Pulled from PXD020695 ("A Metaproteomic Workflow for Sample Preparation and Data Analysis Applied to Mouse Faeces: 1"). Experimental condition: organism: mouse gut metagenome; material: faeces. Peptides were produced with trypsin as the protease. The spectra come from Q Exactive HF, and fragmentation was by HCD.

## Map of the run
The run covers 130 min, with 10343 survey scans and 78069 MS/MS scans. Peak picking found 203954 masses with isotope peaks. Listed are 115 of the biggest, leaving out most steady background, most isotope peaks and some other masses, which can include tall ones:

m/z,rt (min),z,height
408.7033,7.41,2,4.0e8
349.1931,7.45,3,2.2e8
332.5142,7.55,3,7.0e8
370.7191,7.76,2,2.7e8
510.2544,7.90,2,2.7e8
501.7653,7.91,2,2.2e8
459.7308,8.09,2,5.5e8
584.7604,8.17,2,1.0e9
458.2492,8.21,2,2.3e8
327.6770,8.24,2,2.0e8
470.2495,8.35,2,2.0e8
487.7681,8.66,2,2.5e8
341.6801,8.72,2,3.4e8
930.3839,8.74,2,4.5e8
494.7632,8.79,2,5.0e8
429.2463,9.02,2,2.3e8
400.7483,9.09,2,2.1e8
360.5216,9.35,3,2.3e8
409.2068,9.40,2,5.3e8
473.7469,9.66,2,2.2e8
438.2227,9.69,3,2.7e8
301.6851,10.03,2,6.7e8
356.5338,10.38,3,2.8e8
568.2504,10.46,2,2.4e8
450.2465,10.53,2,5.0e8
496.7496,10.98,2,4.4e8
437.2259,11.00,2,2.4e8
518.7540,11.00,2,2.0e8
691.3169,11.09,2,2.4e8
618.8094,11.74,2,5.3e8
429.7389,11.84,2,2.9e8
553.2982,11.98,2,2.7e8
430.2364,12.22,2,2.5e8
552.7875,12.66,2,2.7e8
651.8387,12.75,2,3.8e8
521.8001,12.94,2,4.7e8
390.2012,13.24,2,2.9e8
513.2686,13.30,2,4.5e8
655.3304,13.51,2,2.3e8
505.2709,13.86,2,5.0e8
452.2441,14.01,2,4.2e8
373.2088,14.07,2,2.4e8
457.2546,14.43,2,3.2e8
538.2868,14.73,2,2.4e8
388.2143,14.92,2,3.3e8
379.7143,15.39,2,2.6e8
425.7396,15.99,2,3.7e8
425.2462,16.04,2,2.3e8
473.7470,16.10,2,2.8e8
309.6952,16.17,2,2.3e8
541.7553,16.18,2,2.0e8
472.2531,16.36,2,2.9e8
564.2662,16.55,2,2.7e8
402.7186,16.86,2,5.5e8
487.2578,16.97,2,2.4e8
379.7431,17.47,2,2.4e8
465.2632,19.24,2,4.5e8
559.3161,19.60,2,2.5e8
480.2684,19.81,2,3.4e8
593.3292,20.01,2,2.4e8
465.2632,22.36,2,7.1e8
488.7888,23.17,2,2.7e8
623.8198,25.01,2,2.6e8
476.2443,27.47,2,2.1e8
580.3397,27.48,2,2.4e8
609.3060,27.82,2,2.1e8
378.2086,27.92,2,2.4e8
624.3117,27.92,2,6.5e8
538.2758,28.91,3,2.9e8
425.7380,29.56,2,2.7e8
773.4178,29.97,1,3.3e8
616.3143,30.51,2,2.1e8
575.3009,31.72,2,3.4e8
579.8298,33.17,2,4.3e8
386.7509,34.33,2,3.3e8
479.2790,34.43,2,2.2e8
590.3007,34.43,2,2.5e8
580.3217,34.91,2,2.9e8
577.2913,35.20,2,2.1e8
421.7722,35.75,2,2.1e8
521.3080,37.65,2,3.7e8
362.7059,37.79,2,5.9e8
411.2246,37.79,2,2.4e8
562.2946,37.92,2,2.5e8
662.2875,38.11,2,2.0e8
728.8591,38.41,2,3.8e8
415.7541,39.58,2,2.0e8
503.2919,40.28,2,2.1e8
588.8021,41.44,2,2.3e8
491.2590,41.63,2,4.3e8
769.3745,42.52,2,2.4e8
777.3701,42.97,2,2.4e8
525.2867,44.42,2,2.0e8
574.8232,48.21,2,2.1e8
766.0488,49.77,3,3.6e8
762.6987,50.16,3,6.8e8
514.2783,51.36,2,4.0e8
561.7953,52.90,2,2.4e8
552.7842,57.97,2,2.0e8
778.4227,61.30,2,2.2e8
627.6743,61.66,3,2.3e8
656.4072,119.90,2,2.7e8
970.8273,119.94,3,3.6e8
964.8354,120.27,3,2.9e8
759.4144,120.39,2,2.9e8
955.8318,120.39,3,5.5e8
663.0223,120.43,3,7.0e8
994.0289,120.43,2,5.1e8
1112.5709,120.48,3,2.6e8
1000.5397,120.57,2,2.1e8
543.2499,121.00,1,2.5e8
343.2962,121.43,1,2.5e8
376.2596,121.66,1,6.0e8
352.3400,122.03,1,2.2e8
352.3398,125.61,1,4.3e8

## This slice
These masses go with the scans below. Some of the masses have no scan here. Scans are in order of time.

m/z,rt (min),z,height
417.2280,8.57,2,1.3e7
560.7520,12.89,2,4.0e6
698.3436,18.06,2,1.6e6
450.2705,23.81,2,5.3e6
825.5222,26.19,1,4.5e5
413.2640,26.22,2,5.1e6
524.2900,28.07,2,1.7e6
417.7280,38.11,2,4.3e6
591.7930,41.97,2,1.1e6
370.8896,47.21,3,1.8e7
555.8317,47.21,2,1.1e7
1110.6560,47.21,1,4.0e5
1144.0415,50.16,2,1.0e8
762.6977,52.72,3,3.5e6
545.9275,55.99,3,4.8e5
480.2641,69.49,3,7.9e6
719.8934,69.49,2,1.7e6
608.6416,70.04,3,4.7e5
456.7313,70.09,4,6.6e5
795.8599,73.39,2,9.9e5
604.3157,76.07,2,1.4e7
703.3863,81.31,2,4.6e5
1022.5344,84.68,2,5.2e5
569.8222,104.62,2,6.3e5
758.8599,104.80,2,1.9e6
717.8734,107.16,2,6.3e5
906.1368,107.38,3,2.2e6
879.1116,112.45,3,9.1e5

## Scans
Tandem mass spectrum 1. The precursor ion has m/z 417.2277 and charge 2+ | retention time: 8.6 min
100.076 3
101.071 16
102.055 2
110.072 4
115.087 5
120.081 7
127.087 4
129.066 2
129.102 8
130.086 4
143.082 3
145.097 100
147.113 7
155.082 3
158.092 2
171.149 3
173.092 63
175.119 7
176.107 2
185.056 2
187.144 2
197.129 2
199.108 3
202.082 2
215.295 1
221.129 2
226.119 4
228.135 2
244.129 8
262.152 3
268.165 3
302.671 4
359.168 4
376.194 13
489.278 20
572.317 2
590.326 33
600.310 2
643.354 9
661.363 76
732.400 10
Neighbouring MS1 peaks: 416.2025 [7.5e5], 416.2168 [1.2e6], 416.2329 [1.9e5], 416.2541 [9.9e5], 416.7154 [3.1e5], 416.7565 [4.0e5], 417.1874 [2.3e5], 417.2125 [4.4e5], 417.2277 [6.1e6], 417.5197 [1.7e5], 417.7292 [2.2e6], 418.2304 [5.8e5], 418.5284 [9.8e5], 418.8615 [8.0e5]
Potential peptides:
- TAATLNSR (prob. 99%)
Assignments: a2 (145.10); y6 (661.36); b2 (173.09); y5 (590.33); y4 (489.28); y3 (376.19); y7 (732.40); y6-H2O (643.35); b3 (244.13); y1 (175.12); int. AA-CO (115.09); y3-NH3 (359.17); b3-H2O (226.12); y2 (262.15); b2-H2O (155.08); int. AA (143.08); y5-H2O (572.32); int. NS (202.08); y1-NH3 (158.09); int. LN (228.14)

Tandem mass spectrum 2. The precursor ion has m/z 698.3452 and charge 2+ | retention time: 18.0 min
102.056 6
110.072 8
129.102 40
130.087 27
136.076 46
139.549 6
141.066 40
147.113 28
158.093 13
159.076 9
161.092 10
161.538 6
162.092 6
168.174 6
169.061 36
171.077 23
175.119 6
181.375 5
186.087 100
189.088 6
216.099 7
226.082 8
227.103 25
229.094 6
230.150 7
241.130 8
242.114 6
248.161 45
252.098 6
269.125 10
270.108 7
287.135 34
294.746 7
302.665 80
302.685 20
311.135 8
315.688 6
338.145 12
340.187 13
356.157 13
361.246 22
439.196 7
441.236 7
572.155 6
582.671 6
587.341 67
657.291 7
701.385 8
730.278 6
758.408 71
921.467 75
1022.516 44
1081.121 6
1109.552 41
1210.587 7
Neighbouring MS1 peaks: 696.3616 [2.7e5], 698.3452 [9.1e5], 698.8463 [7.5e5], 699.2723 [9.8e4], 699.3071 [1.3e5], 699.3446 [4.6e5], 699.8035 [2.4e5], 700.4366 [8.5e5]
Potential peptides:
- ANTSTYGNPEITK (prob. 99%)
Assignments: b2 (186.09); y8 (921.47); y7 (758.41); y5 (587.34); imm(Y) (136.08); y2 (248.16); y9 (1022.52); y10 (1109.55); y1-H2O (129.10); b2-NH3 (169.06); b3 (287.14); y1 (147.11); y1-NH3 (130.09); int. PE (227.10); int. TS-H2O (171.08); y3 (361.25); a2 (158.09); int. PEI (340.19); b4-H2O (356.16); int. TS-CO (161.09); b3-H2O (269.13); y6 (701.39); y2-H2O (230.15); b3-NH3 (270.11); y11 (1210.59); int. PEIT (441.24); int. NT (216.10); int. TS (189.09); imm(E) (102.06)

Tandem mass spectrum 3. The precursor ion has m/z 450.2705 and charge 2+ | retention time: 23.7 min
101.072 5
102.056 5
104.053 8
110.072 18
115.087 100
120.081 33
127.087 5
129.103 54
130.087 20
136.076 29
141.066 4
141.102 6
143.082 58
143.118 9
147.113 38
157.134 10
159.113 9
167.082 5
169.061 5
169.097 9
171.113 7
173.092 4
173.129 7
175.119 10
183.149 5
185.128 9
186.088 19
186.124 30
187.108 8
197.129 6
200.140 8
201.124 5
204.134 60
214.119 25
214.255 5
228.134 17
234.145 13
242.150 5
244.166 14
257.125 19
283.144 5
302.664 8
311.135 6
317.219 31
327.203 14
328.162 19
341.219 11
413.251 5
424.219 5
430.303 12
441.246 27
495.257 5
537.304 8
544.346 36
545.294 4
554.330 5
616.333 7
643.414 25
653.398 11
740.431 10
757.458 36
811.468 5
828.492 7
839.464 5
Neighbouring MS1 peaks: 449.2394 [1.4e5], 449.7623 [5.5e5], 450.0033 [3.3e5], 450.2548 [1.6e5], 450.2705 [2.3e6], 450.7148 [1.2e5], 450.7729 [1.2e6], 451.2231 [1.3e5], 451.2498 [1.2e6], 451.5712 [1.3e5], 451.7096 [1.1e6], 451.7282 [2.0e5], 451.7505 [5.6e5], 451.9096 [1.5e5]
Potential peptides:
- AANVNLIGK (prob. 75%)
Assignments: a2 (115.09); y2 (204.13); b2 (143.08); y1-H2O (129.10); y1 (147.11); y7 (757.46); y5 (544.35); y3 (317.22); y2-H2O (186.12); int. NVNL (441.25); int. NV (214.12); y6 (643.41); y1-NH3 (130.09); int. NVN (328.16); b3 (257.13); int. AN (186.09); int. NL (228.13); int. VNL (327.20); y4 (430.30); int. NLI (341.22); y7-NH3 (740.43); int. IG-CO (143.12); int. NL-CO (200.14); y2-NH3 (187.11); y8 (828.49); int. IG (171.11); y8-NH3 (811.47)

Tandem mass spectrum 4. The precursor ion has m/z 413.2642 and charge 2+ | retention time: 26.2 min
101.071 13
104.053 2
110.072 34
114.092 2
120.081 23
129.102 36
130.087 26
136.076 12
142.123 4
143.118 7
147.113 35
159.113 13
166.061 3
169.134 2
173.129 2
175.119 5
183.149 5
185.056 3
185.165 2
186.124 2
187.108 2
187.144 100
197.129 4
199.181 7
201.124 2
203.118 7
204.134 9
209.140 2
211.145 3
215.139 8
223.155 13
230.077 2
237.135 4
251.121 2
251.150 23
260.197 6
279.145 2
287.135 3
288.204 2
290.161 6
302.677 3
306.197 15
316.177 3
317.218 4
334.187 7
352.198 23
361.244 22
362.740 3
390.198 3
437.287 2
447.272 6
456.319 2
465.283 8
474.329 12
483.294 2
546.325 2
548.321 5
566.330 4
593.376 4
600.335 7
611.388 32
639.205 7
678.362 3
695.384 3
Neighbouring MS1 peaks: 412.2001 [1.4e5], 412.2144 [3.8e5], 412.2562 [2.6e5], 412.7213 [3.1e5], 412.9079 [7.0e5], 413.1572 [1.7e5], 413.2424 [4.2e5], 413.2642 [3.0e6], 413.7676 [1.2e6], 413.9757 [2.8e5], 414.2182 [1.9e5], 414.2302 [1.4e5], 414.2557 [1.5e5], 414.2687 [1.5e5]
Potential peptides:
- TIHITLK (prob. 90%)
Assignments: a2 (187.14); y1-H2O (129.10); y1 (147.11); imm(H) (110.07); y5 (611.39); y1-NH3 (130.09); b3 (352.20); int. IH (251.15); y3 (361.24); y5 2+ (306.20); int. IH-CO (223.16); y4 (474.33); b4 (465.28); b2 (215.14); b3-H2O (334.19); b4-H2O (447.27); y2 (260.20); b5-H2O (548.32); y5-H2O (593.38); b5 (566.33); b2-H2O (197.13); y6 2+ (362.74); a4 (437.29); y4-H2O (456.32)

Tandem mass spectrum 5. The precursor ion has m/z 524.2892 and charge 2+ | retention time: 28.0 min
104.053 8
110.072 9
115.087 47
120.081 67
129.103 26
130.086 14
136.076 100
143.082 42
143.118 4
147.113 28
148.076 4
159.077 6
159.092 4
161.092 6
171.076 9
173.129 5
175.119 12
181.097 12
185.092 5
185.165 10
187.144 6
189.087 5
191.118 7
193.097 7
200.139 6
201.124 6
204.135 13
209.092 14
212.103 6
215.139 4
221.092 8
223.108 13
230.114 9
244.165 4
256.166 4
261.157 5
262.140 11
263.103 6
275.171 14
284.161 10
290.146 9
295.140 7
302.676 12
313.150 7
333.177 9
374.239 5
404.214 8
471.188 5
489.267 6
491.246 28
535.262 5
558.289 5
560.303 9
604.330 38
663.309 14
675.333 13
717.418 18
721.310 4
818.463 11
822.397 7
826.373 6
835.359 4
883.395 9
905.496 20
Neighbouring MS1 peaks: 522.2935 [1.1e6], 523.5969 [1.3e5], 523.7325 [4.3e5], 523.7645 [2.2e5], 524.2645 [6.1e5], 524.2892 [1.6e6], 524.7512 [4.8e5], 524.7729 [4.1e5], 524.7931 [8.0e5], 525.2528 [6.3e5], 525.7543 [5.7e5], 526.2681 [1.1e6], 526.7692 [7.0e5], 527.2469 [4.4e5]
Potential peptides:
- AASTLLSAADK (prob. 99%)
Assignments: a2 (115.09); b2 (143.08); y6 (604.33); y1 (147.11); y5 (491.25); y1-H2O (129.10); y9 (905.50); y7 (717.42); y1-NH3 (130.09); y2 (262.14); y8 (818.46); y3 (333.18); b3 (230.11); y4 (404.21); b4-H2O (313.15); b3-H2O (212.10)

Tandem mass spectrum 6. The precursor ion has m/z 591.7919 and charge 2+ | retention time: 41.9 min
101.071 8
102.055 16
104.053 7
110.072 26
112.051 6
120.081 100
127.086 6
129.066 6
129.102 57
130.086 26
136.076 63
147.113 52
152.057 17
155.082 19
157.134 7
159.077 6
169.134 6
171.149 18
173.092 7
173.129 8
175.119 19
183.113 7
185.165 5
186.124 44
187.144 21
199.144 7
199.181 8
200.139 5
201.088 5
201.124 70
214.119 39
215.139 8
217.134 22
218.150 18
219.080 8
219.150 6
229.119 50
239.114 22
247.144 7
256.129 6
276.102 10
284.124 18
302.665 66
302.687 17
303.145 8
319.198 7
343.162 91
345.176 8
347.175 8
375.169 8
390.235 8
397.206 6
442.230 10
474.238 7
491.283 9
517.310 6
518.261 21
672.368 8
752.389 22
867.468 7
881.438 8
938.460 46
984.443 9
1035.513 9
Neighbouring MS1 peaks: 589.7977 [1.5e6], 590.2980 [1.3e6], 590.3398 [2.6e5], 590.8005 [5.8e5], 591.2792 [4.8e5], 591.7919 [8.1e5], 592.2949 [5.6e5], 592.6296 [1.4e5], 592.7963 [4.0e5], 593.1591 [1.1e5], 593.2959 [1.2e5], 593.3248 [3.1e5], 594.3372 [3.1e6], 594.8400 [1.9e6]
Potential peptides:
- FPGENFTATAK (prob. 90%)
Assignments: imm(F) (120.08); y2-NH3 (201.12); y1-H2O (129.10); y1 (147.11); y9 (938.46); y1-NH3 (130.09); y7 (752.39); a2 (217.13); y10 2+ (518.26); y2 (218.15); int. PGE (284.12); imm(E) (102.06); y5 (491.28); y10 (1035.51); y4 (390.24); int. TATA (345.18); y8 (881.44); y3 (319.20); y2-H2O (200.14)

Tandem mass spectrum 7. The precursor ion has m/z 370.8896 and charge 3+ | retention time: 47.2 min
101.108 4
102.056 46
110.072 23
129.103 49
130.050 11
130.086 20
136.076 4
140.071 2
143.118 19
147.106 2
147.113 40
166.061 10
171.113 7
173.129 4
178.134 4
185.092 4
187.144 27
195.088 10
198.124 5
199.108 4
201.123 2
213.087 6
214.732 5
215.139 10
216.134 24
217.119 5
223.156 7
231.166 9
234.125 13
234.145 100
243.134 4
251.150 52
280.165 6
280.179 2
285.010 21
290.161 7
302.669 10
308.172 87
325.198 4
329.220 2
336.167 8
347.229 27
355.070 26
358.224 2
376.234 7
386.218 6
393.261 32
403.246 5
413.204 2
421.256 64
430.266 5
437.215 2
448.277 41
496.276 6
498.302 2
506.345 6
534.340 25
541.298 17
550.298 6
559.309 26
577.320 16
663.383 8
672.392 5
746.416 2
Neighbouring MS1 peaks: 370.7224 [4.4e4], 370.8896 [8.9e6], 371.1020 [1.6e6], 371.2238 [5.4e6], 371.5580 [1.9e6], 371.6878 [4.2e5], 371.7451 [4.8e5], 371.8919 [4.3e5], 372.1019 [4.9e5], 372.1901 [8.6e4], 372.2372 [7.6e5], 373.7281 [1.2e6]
Potential peptides:
- LHGILETLSK (prob. 99%)
Assignments: y2 (234.15); b3 (308.17); b4 (421.26); b2 (251.15); y1-H2O (129.10); imm(E) (102.06); y4 (448.28); y1 (147.11); a4 (393.26); y3 (347.23); int. TL-CO (187.14); y5-H2O (559.31); b5 (534.34); y2-H2O (216.13); imm(H) (110.07); y1-NH3 (130.09); int. GI-CO (143.12); y5 (577.32); int. TL (215.14); int. HG (195.09); b6 (663.38); b3-H2O (290.16); a2 (223.16); int. GI (171.11); a5 (506.35); y2-NH3 (217.12); y6-H2O (672.39); y4-H2O (430.27); b4-H2O (403.25); imm(K) (101.11); int. LE (243.13); int. LS-CO (173.13); b7-H2O (746.42); int. LS (201.12); a3 (280.18); y3-H2O (329.22)

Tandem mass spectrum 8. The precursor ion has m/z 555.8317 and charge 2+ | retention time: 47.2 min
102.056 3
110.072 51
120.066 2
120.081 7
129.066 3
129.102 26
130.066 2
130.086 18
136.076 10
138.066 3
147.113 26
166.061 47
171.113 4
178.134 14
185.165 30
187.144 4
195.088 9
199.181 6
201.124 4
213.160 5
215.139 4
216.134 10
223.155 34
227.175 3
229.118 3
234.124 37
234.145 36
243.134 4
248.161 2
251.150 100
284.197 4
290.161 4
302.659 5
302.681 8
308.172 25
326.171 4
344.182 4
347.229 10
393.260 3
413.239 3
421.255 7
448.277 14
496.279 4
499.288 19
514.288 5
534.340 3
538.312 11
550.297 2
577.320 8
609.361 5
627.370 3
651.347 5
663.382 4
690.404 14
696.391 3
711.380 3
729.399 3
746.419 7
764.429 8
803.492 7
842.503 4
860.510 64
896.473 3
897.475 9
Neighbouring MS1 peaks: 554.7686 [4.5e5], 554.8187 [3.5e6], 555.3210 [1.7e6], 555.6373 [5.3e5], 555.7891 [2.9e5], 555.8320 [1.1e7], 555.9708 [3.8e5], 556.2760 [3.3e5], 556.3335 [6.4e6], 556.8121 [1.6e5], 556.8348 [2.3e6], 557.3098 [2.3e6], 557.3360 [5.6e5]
Same neutral mass as scan 7, in a different charge state and at about the same time. Recurring here: scan 7's b4, b5, b6, y1, y2, y3, y4 and y5.
Potential peptides:
- LHGILETLSK (prob. 99%)
Assignments: b2 (251.15); y8 (860.51); imm(H) (110.07); y2 (234.15); a2 (223.16); y1-H2O (129.10); y1 (147.11); b3 (308.17); y9 2+ (499.29); y1-NH3 (130.09); y4 (448.28); y6 (690.40); y3 (347.23); y2-H2O (216.13); int. HG (195.09); b7 (764.43); y5 (577.32); y7 (803.49); b4 (421.26); b7-H2O (746.42); int. IL-CO (199.18); int. TL (215.14); y8-H2O (842.50); int. LS (201.12); int. GIL (284.20); b6 (663.38); int. LET (344.18); b3-H2O (290.16); int. LE (243.13); int. TL-CO (187.14); int. GI (171.11); int. LET-H2O (326.17); a4 (393.26); b5 (534.34); imm(E) (102.06); int. GILE (413.24); int. IL (227.18)

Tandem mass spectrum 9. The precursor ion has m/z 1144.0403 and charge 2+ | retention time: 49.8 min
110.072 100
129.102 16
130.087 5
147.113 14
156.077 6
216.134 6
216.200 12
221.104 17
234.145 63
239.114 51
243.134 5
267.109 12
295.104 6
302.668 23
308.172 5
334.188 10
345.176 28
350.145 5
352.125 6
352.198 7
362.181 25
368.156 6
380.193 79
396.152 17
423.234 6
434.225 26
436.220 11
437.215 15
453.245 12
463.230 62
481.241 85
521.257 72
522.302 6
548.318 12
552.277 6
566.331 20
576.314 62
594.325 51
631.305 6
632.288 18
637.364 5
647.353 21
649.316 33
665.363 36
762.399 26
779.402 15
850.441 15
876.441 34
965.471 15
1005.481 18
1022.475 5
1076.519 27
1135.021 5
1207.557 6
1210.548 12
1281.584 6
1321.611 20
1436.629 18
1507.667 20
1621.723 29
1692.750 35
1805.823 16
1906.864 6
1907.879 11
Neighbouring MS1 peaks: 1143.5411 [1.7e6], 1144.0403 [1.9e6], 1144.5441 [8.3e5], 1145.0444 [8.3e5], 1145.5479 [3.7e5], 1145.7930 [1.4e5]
Potential peptides:
- LEHTIANADNTAEN[Deamidated]LQASESR via the M+2 peak (prob. 30%)
- LEHTIANADN[Deamidated]TAENLQASESR via the M+2 peak (prob. 25%)
- LEHTIANADNTAENLQ[Deamidated]ASESR via the M+2 peak (prob. 20%)
- LEHTIANADNTAENLQASESR via the M+3 peak (prob. 10%)
The extra dalton could be deamidation or an isotope peak.
Assignments, taking the likeliest candidate: imm(H) (110.07); b4 (481.24); b3 (380.19); b5-H2O (576.31); b4-H2O (463.23); int. HT (239.11); b5 (594.33); b6 (665.36); b3-H2O (362.18); b6-H2O (647.35); a5 (566.33); int. HT-H2O (221.10); b8 (850.44); b7 (779.40); b9 (965.47); a4 (453.25); int. EH (267.11); a3 (352.20); int. EHT (368.16); int. HTIA (423.23); int. EHT-H2O (350.15); a6 (637.36); b2 (243.13)

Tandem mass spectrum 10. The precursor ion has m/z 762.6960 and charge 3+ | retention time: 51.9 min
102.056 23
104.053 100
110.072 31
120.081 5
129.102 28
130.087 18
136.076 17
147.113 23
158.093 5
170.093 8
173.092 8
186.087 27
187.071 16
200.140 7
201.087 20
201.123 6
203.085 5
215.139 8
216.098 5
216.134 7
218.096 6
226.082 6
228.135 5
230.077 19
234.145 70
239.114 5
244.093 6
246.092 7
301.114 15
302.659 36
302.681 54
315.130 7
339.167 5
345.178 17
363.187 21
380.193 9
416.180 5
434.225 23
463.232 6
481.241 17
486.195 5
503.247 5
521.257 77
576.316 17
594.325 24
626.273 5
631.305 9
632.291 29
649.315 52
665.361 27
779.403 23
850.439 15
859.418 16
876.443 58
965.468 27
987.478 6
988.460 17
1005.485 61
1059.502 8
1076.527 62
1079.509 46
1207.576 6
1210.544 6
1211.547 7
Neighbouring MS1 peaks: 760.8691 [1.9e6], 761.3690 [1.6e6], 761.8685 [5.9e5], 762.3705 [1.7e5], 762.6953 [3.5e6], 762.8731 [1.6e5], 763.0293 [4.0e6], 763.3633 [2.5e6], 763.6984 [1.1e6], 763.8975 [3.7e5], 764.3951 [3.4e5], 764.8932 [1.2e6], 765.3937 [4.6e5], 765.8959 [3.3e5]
Potential peptides:
- LEHTIANADNTAEN[Deamidated]LQASESR via the M+1 peak (prob. 55%)
- LEHTIANADNTAENLQ[Deamidated]ASESR via the M+1 peak (prob. 20%)
- LEHTIANADNTAENLQASESR via the M+2 peak (prob. 5%)
- LEHTIANADN[Deamidated]TAENLQASESR via the M+1 peak (prob. 5%)
The extra dalton could be deamidation or an isotope peak.
Assignments, taking the likeliest candidate: b10 (1079.51); imm(H) (110.07); b9 (965.47); b6 (665.36); b5 (594.33); b7 (779.40); imm(E) (102.06); b4 (481.24); b5-H2O (576.32); b8 (850.44); b3 (380.19); a2 (215.14); b4-H2O (463.23); y6 2+ (339.17); y1-NH3 (158.09)

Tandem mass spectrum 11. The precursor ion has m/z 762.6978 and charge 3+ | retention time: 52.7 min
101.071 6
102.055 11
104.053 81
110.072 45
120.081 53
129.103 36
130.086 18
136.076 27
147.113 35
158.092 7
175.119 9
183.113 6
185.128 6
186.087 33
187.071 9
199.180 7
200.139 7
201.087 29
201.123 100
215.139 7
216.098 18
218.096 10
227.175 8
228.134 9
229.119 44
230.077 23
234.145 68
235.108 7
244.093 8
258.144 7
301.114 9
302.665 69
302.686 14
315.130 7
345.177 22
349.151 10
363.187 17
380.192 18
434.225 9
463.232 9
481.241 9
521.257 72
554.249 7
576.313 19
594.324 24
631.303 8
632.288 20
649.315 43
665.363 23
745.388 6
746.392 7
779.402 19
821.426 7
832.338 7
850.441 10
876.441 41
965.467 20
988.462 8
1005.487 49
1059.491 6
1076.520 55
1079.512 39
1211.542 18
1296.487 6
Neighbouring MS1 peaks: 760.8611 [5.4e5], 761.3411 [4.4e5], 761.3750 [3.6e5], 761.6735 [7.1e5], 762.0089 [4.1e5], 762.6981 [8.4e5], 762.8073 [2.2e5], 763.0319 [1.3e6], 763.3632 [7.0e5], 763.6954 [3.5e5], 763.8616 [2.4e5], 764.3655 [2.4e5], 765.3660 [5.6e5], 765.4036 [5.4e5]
Potential peptides:
- LEHTIANADNTAEN[Deamidated]LQASESR via the M+1 peak (prob. 45%)
- LEHTIANADNTAENLQ[Deamidated]ASESR via the M+1 peak (prob. 20%)
- LEHTIANADNTAENLQASESR via the M+2 peak (prob. 20%)
The extra dalton could be deamidation or an isotope peak.
Assignments, taking the likeliest candidate: imm(H) (110.07); b10 (1079.51); b5 (594.32); b6 (665.36); b9 (965.47); b7 (779.40); b5-H2O (576.31); b3 (380.19); imm(E) (102.06); b8 (850.44); b4 (481.24); y1 (175.12); b4-H2O (463.23); a2 (215.14); y1-NH3 (158.09); imm(Q) (101.07)

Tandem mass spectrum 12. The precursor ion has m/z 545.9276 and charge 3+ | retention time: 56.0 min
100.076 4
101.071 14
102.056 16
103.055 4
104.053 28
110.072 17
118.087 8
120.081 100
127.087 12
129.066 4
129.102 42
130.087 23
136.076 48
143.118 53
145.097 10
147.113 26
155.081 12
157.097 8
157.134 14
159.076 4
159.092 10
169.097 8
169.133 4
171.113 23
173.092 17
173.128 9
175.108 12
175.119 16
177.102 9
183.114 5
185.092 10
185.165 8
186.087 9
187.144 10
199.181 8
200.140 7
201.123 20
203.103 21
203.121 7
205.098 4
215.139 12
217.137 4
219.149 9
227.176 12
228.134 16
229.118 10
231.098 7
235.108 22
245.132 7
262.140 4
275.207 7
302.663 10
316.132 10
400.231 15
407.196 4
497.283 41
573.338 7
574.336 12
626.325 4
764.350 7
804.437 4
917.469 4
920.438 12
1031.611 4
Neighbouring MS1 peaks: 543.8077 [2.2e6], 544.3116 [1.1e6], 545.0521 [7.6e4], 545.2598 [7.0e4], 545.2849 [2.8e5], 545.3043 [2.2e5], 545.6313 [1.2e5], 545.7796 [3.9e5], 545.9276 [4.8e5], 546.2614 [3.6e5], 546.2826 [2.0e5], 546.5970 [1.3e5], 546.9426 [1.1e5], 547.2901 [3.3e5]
Potential peptides:
- TTMVFGQMNEPPGAR (prob. 90%)
Assignments: imm(F) (120.08); y5 (497.28); imm(M) (104.05); b2 (203.10); imm(E) (102.06); y1 (175.12); y4 (400.23); imm(Q) (101.07); a2 (175.11); b2-H2O (185.09); b3-H2O (316.13); y6 (626.33)

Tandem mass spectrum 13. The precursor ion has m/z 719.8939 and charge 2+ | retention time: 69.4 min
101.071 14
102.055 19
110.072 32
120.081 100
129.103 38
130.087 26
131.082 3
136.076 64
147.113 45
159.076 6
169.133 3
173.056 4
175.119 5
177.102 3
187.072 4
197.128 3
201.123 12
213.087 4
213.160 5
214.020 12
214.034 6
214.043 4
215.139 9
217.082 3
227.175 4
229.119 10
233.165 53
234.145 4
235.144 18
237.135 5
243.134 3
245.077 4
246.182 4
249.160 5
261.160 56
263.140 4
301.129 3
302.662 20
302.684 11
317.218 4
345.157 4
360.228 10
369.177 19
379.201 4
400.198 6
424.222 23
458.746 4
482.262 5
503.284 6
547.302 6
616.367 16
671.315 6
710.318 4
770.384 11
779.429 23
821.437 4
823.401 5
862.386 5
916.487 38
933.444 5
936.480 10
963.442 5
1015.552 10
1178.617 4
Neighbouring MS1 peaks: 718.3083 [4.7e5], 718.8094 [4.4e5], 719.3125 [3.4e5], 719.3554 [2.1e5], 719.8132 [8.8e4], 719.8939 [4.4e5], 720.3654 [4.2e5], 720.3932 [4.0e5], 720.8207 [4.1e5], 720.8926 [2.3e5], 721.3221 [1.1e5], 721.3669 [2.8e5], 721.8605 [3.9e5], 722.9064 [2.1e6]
Potential peptides:
- FLYVHYLGEAVK (prob. 99%)
Assignments: imm(F) (120.08); imm(Y) (136.08); b2 (261.16); a2 (233.17); y1 (147.11); y1-H2O (129.10); y8 (916.49); imm(H) (110.07); y1-NH3 (130.09); b3 (424.22); y7 (779.43); imm(E) (102.06); int. YV-CO (235.14); y6 (616.37); y9 (1015.55); int. YVH (400.20); int. GE-CO (159.08); y5 (503.28); b6 (823.40); int. VH (237.14); int. GE (187.07); y2 (246.18); y8 2+ (458.75); y10 (1178.62); y3 (317.22); int. YV (263.14); int. HY (301.13)

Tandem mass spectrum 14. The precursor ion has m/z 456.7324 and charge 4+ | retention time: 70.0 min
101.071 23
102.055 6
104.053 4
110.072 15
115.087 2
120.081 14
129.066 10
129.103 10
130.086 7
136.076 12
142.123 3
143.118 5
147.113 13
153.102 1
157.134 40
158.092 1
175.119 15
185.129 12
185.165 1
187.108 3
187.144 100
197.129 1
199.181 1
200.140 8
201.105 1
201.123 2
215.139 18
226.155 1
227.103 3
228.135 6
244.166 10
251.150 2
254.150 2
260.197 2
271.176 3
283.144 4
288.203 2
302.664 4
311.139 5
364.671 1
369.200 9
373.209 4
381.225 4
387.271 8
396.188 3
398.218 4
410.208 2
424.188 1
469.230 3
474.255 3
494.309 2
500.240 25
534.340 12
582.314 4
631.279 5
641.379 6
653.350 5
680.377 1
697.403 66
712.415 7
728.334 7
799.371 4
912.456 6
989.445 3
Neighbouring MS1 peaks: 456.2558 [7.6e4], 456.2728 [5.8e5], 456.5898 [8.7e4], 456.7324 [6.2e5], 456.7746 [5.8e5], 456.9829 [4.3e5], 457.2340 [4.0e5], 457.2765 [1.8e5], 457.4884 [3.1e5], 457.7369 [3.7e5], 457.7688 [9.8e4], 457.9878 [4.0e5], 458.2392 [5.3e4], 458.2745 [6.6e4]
Potential peptides:
- AIIASLHEFNPMMGHR (prob. 90%)
Assignments: a2 (157.13); y4 (500.24); y1 (175.12); imm(H) (110.07); imm(F) (120.08); b2 (185.13); y3 (369.20); y6 (728.33); imm(E) (102.06); precursor 2+ (912.46); y5 (631.28); imm(M) (104.05); y8 (989.45); y6 2+ (364.67); y1-NH3 (158.09)
Likely co-fragmented peptide: GAEGLNIAFLHPK (3+, m/z 456.26): b2 (129.07); y1 (147.11); y2 (244.17); y3 (381.23); y4 (494.31); y5 (641.38); y6 (712.42)

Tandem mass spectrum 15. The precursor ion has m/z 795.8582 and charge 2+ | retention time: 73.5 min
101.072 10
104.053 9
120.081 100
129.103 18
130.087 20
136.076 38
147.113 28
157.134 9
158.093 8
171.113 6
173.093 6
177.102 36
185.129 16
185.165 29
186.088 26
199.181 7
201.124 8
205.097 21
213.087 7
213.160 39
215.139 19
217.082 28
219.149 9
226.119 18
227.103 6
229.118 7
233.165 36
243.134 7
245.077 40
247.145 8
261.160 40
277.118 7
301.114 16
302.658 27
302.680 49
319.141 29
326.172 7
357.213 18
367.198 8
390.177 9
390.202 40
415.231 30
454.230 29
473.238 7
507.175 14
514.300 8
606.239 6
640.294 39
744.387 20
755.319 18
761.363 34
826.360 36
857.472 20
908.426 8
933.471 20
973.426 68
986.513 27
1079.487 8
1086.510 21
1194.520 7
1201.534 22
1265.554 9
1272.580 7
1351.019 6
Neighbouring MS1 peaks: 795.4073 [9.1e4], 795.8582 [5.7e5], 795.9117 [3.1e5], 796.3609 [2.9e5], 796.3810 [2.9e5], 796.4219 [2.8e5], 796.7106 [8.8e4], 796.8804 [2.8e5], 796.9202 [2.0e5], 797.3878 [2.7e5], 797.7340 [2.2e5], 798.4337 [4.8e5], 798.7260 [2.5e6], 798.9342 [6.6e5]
Potential peptides:
- GFNADLFADGESGYK (prob. 99%)
Assignments: imm(F) (120.08); y9 (973.43); y6 (640.29); imm(Y) (136.08); a2 (177.10); y8 (826.36); b3 (319.14); y4 (454.23); y1 (147.11); y11 (1201.53); y10 (1086.51); b2 (205.10); y1-NH3 (130.09); y1-H2O (129.10); y7 (755.32); int. NAD (301.11); b4 (390.18); y3 (367.20); y12 (1272.58)

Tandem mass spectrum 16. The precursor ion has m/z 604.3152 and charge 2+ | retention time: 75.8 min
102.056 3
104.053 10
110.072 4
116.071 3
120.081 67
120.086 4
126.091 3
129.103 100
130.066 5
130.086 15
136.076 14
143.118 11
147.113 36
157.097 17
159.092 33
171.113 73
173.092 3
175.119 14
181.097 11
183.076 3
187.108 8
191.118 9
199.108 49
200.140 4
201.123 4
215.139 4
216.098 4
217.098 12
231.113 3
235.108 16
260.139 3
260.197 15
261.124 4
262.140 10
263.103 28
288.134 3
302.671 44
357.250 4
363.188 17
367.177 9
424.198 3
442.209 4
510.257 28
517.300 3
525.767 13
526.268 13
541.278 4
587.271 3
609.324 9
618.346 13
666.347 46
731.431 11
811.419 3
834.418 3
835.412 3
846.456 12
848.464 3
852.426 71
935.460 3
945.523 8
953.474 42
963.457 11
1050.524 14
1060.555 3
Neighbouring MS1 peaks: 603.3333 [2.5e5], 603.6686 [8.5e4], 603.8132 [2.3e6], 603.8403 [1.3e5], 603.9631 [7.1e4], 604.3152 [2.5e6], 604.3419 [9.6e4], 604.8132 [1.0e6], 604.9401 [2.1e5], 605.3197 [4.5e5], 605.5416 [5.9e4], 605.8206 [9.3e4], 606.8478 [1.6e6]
Potential peptides:
- FDVDLTAADLK (prob. 99%)
Assignments: y1-H2O (129.10); imm(F) (120.08); y1 (147.11); b2 (263.10); a2 (235.11); y1-NH3 (130.09); y2 (260.20); y6 (618.35); y8 (846.46); y7 (731.43); y9 (945.52); y5 (517.30); y10 (1060.56)

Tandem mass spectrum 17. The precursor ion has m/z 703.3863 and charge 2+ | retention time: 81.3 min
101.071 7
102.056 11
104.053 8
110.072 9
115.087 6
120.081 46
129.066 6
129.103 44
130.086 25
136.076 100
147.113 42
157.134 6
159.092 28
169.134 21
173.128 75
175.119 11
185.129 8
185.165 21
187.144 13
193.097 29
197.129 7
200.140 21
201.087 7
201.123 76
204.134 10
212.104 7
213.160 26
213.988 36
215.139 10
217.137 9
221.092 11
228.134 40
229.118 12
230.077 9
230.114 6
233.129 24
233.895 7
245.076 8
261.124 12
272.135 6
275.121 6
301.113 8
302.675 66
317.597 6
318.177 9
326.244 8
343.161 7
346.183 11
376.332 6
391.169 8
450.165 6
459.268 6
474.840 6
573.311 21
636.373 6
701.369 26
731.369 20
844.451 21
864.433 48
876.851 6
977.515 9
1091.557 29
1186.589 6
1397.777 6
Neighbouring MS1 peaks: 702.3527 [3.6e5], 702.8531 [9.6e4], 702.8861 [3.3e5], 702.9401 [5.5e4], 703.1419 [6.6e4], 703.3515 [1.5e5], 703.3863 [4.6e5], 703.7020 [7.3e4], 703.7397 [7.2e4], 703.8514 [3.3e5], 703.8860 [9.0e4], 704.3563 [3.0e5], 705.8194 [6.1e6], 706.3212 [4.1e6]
Potential peptides:
- SIINLYQNLGGGR via the M+1 peak (prob. 99%)
Assignments: imm(Y) (136.08); b2 (201.12); a2 (173.13); y8 (864.43); int. LGG (228.13); y10 (1091.56); y7 (701.37); y6 (573.31); y4 (346.18); y1 (175.12); y9 (977.52); imm(Q) (101.07); y3-NH3 (272.14); y5 (459.27)

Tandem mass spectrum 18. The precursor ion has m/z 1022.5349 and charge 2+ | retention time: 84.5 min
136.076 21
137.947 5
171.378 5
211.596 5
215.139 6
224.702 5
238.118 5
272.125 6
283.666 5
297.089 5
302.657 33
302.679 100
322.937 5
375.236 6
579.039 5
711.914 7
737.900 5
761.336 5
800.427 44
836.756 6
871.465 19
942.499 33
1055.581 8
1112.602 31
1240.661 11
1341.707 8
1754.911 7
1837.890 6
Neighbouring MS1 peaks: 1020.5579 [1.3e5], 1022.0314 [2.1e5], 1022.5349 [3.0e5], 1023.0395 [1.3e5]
Potential peptides: no reliable match

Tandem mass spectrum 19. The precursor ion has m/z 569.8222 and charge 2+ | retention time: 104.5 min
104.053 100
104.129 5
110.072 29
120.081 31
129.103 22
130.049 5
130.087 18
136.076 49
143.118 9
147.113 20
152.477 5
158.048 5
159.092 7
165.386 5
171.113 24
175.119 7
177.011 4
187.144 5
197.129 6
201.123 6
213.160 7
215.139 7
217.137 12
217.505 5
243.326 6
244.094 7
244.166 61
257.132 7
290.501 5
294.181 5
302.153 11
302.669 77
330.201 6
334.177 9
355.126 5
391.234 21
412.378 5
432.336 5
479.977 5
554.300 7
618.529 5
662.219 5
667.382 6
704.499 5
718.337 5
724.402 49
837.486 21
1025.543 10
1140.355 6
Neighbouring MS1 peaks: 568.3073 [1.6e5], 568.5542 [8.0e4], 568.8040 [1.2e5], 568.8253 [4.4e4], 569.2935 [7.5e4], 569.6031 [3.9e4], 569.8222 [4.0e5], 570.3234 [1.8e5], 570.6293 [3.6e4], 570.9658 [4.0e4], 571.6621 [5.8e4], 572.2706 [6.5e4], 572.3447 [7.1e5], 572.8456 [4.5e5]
Potential peptides:
- LGMLGIYFPK (prob. 99%)
Assignments: imm(M) (104.05); y2 (244.17); imm(Y) (136.08); y6 (724.40); imm(F) (120.08); b2 (171.11); y1-H2O (129.10); y7 (837.49); y3 (391.23); y1 (147.11); y1-NH3 (130.09); b3 (302.15); y9 (1025.54); int. GIY (334.18); a2 (143.12); y4 (554.30); y5 (667.38)

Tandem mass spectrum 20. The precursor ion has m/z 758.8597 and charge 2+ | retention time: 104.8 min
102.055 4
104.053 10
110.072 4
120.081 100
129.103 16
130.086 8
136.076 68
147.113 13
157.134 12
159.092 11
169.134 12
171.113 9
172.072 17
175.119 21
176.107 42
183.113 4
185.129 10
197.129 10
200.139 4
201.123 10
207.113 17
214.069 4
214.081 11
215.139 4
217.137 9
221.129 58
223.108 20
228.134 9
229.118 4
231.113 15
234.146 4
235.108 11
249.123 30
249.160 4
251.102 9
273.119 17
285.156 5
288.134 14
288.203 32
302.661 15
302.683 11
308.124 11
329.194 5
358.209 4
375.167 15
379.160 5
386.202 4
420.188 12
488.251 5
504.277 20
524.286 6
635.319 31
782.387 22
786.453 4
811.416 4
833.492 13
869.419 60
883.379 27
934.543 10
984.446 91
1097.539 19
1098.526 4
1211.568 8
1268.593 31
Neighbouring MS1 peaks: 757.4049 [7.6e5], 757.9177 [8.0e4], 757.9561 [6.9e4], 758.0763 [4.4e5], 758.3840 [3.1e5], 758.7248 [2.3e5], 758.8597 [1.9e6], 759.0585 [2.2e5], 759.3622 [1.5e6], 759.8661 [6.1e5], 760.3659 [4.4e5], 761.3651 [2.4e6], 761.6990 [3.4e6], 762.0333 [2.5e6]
Potential peptides:
- FTGNLDSFMSELR (prob. 99%)
Assignments: imm(F) (120.08); y8 (984.45); y7 (869.42); a2 (221.13); y2 (288.20); y5 (635.32); y11 (1268.59); b2 (249.12); y6 (782.39); y1 (175.12); y4 (504.28); y9 (1097.54); int. SF-CO (207.11); int. GN (172.07); int. TGN (273.12); b2-H2O (231.11); b3-H2O (288.13); b4 (420.19); int. SF (235.11); int. LD-CO (201.12); imm(M) (104.05); int. NL (228.13); y10 (1211.57); int. GNL (285.16); imm(E) (102.06); int. NL-CO (200.14); int. LD (229.12); int. TGNL (386.20)

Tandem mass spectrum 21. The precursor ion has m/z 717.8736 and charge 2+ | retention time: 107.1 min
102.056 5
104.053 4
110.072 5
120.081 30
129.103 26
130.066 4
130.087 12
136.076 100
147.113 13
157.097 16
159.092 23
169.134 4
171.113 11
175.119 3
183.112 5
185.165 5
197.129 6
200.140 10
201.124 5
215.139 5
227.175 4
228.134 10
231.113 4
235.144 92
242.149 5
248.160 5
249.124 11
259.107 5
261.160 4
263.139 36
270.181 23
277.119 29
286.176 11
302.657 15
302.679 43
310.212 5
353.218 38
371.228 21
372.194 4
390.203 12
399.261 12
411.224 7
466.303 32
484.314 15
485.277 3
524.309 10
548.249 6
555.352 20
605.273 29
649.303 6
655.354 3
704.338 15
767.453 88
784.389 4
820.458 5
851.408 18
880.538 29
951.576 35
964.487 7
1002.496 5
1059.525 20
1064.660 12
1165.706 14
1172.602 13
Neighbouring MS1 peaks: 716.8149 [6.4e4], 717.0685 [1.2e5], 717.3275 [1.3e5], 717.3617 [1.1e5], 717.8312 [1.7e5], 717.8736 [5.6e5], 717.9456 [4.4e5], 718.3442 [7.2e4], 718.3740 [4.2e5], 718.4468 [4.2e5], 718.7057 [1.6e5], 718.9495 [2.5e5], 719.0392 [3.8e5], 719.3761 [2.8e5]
Potential peptides:
- YVLGAFEMLYTK (prob. 65%)
- YLVGAFEMLYTK (prob. 10%)
The peaks leave doubt about the order of one residue pair.
Assignments, taking the likeliest candidate: imm(Y) (136.08); a2 (235.14); b2 (263.14); imm(F) (120.08); y1-H2O (129.10); int. VLG (270.18); y9 (1059.53); y10 (1172.60); y1 (147.11); y1-NH3 (130.09); y4 (524.31); y3 (411.22); y8 (1002.50); y2 (248.16); imm(E) (102.06); int. LGA (242.15); imm(M) (104.05); y6 (784.39); y5 (655.35)

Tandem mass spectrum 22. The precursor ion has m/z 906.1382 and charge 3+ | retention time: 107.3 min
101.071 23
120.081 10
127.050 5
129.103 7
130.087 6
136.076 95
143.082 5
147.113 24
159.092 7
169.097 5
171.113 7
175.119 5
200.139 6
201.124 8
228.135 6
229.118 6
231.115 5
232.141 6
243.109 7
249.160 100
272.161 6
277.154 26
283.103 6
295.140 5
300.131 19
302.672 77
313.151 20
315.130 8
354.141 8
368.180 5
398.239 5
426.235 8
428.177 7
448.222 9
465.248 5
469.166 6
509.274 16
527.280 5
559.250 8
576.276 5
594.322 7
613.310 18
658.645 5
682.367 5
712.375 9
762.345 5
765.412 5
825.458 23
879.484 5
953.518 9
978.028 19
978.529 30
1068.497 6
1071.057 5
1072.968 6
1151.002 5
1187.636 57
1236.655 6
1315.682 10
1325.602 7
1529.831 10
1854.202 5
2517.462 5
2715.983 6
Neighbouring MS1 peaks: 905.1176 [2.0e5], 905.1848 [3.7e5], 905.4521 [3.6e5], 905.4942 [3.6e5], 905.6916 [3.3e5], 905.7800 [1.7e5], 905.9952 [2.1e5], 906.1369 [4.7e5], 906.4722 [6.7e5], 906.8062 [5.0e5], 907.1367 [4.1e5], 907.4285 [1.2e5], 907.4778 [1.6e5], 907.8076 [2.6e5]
Potential peptides:
- YIGNQADPTNITIQPHQLVSFFGR (prob. 99%)
Assignments: a2 (249.16); imm(Y) (136.08); y10 (1187.64); y17 2+ isotope (978.53); b2 (277.15); imm(Q) (101.07); y7 (825.46); int. PTN (313.15); y17 2+ (978.03); int. GNQ (300.13); y5 (613.31); y11 (1315.68); imm(F) (120.08); y13 (1529.83); y8 (953.52); y6 (712.38); b4 (448.22); b5-NH3 (559.25); int. QAD (315.13); int. PTNI (426.24); int. NQ (243.11); int. IG (171.11); y10 2+ (594.32); int. DPTN (428.18); int. NI (228.14); y2 (232.14); int. NI-CO (200.14); y1 (175.12); b7 (762.35); y13 2+ (765.41); b5 (576.28); int. PTNIT (527.28); y19 2+ (1071.06); int. PTN-H2O (295.14)

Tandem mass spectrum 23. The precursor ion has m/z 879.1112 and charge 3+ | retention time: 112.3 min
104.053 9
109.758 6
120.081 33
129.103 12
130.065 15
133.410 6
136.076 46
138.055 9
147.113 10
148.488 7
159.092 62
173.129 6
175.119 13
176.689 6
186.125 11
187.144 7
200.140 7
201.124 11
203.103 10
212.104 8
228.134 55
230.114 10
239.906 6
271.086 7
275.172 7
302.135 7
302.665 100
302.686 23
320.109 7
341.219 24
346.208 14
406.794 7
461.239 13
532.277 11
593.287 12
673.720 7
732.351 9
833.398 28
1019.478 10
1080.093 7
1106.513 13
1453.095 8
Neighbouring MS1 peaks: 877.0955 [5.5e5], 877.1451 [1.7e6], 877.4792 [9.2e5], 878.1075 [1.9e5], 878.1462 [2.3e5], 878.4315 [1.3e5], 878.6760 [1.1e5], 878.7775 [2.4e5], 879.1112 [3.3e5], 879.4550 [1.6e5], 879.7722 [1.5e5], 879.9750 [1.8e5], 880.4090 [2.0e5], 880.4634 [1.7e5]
Potential peptides:
- LNLLGASPAYAEASGISWTEAADAGAK via the M+1 peak (prob. 90%)
Assignments: imm(W) (159.09); b2 (228.13); imm(Y) (136.08); y9 (833.40); b3 (341.22); y4 (346.21); y5 (461.24); y11 (1106.51); y1-H2O (129.10); y2-NH3 (201.12); y6 (532.28); y1 (147.11); y10 (1019.48); y8 (732.35); int. TEA (302.14); y3 (275.17); a2 (200.14)

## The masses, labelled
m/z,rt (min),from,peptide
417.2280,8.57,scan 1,TAATLNSR
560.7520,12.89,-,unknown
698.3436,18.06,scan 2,ANTSTYGNPEITK
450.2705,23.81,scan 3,AANVNLIGK (uncertain)
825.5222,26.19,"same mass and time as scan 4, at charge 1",TIHITLK
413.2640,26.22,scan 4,TIHITLK
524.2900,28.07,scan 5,AASTLLSAADK
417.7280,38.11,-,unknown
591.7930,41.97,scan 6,FPGENFTATAK
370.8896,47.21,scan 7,LHGILETLSK
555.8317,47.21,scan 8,LHGILETLSK
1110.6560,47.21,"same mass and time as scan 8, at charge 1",LHGILETLSK
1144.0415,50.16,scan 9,LEHTIANADNTAEN[Deamidated]LQASESR via the M+2 peak (only a guess)
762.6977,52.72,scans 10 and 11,LEHTIANADNTAEN[Deamidated]LQASESR via the M+1 peak (uncertain)
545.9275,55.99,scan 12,TTMVFGQMNEPPGAR
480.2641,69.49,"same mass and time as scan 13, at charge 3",FLYVHYLGEAVK
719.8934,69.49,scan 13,FLYVHYLGEAVK
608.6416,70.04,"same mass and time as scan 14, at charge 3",AIIASLHEFNPMMGHR
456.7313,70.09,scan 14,AIIASLHEFNPMMGHR
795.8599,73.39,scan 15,GFNADLFADGESGYK
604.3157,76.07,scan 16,FDVDLTAADLK
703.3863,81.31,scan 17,SIINLYQNLGGGR via the M+1 peak
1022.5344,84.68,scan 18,unknown
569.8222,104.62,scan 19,LGMLGIYFPK
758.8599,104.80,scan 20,FTGNLDSFMSELR
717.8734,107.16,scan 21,YVLGAFEMLYTK (uncertain)
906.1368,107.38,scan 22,YIGNQADPTNITIQPHQLVSFFGR
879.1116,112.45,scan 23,LNLLGASPAYAEASGISWTEAADAGAK via the M+1 peak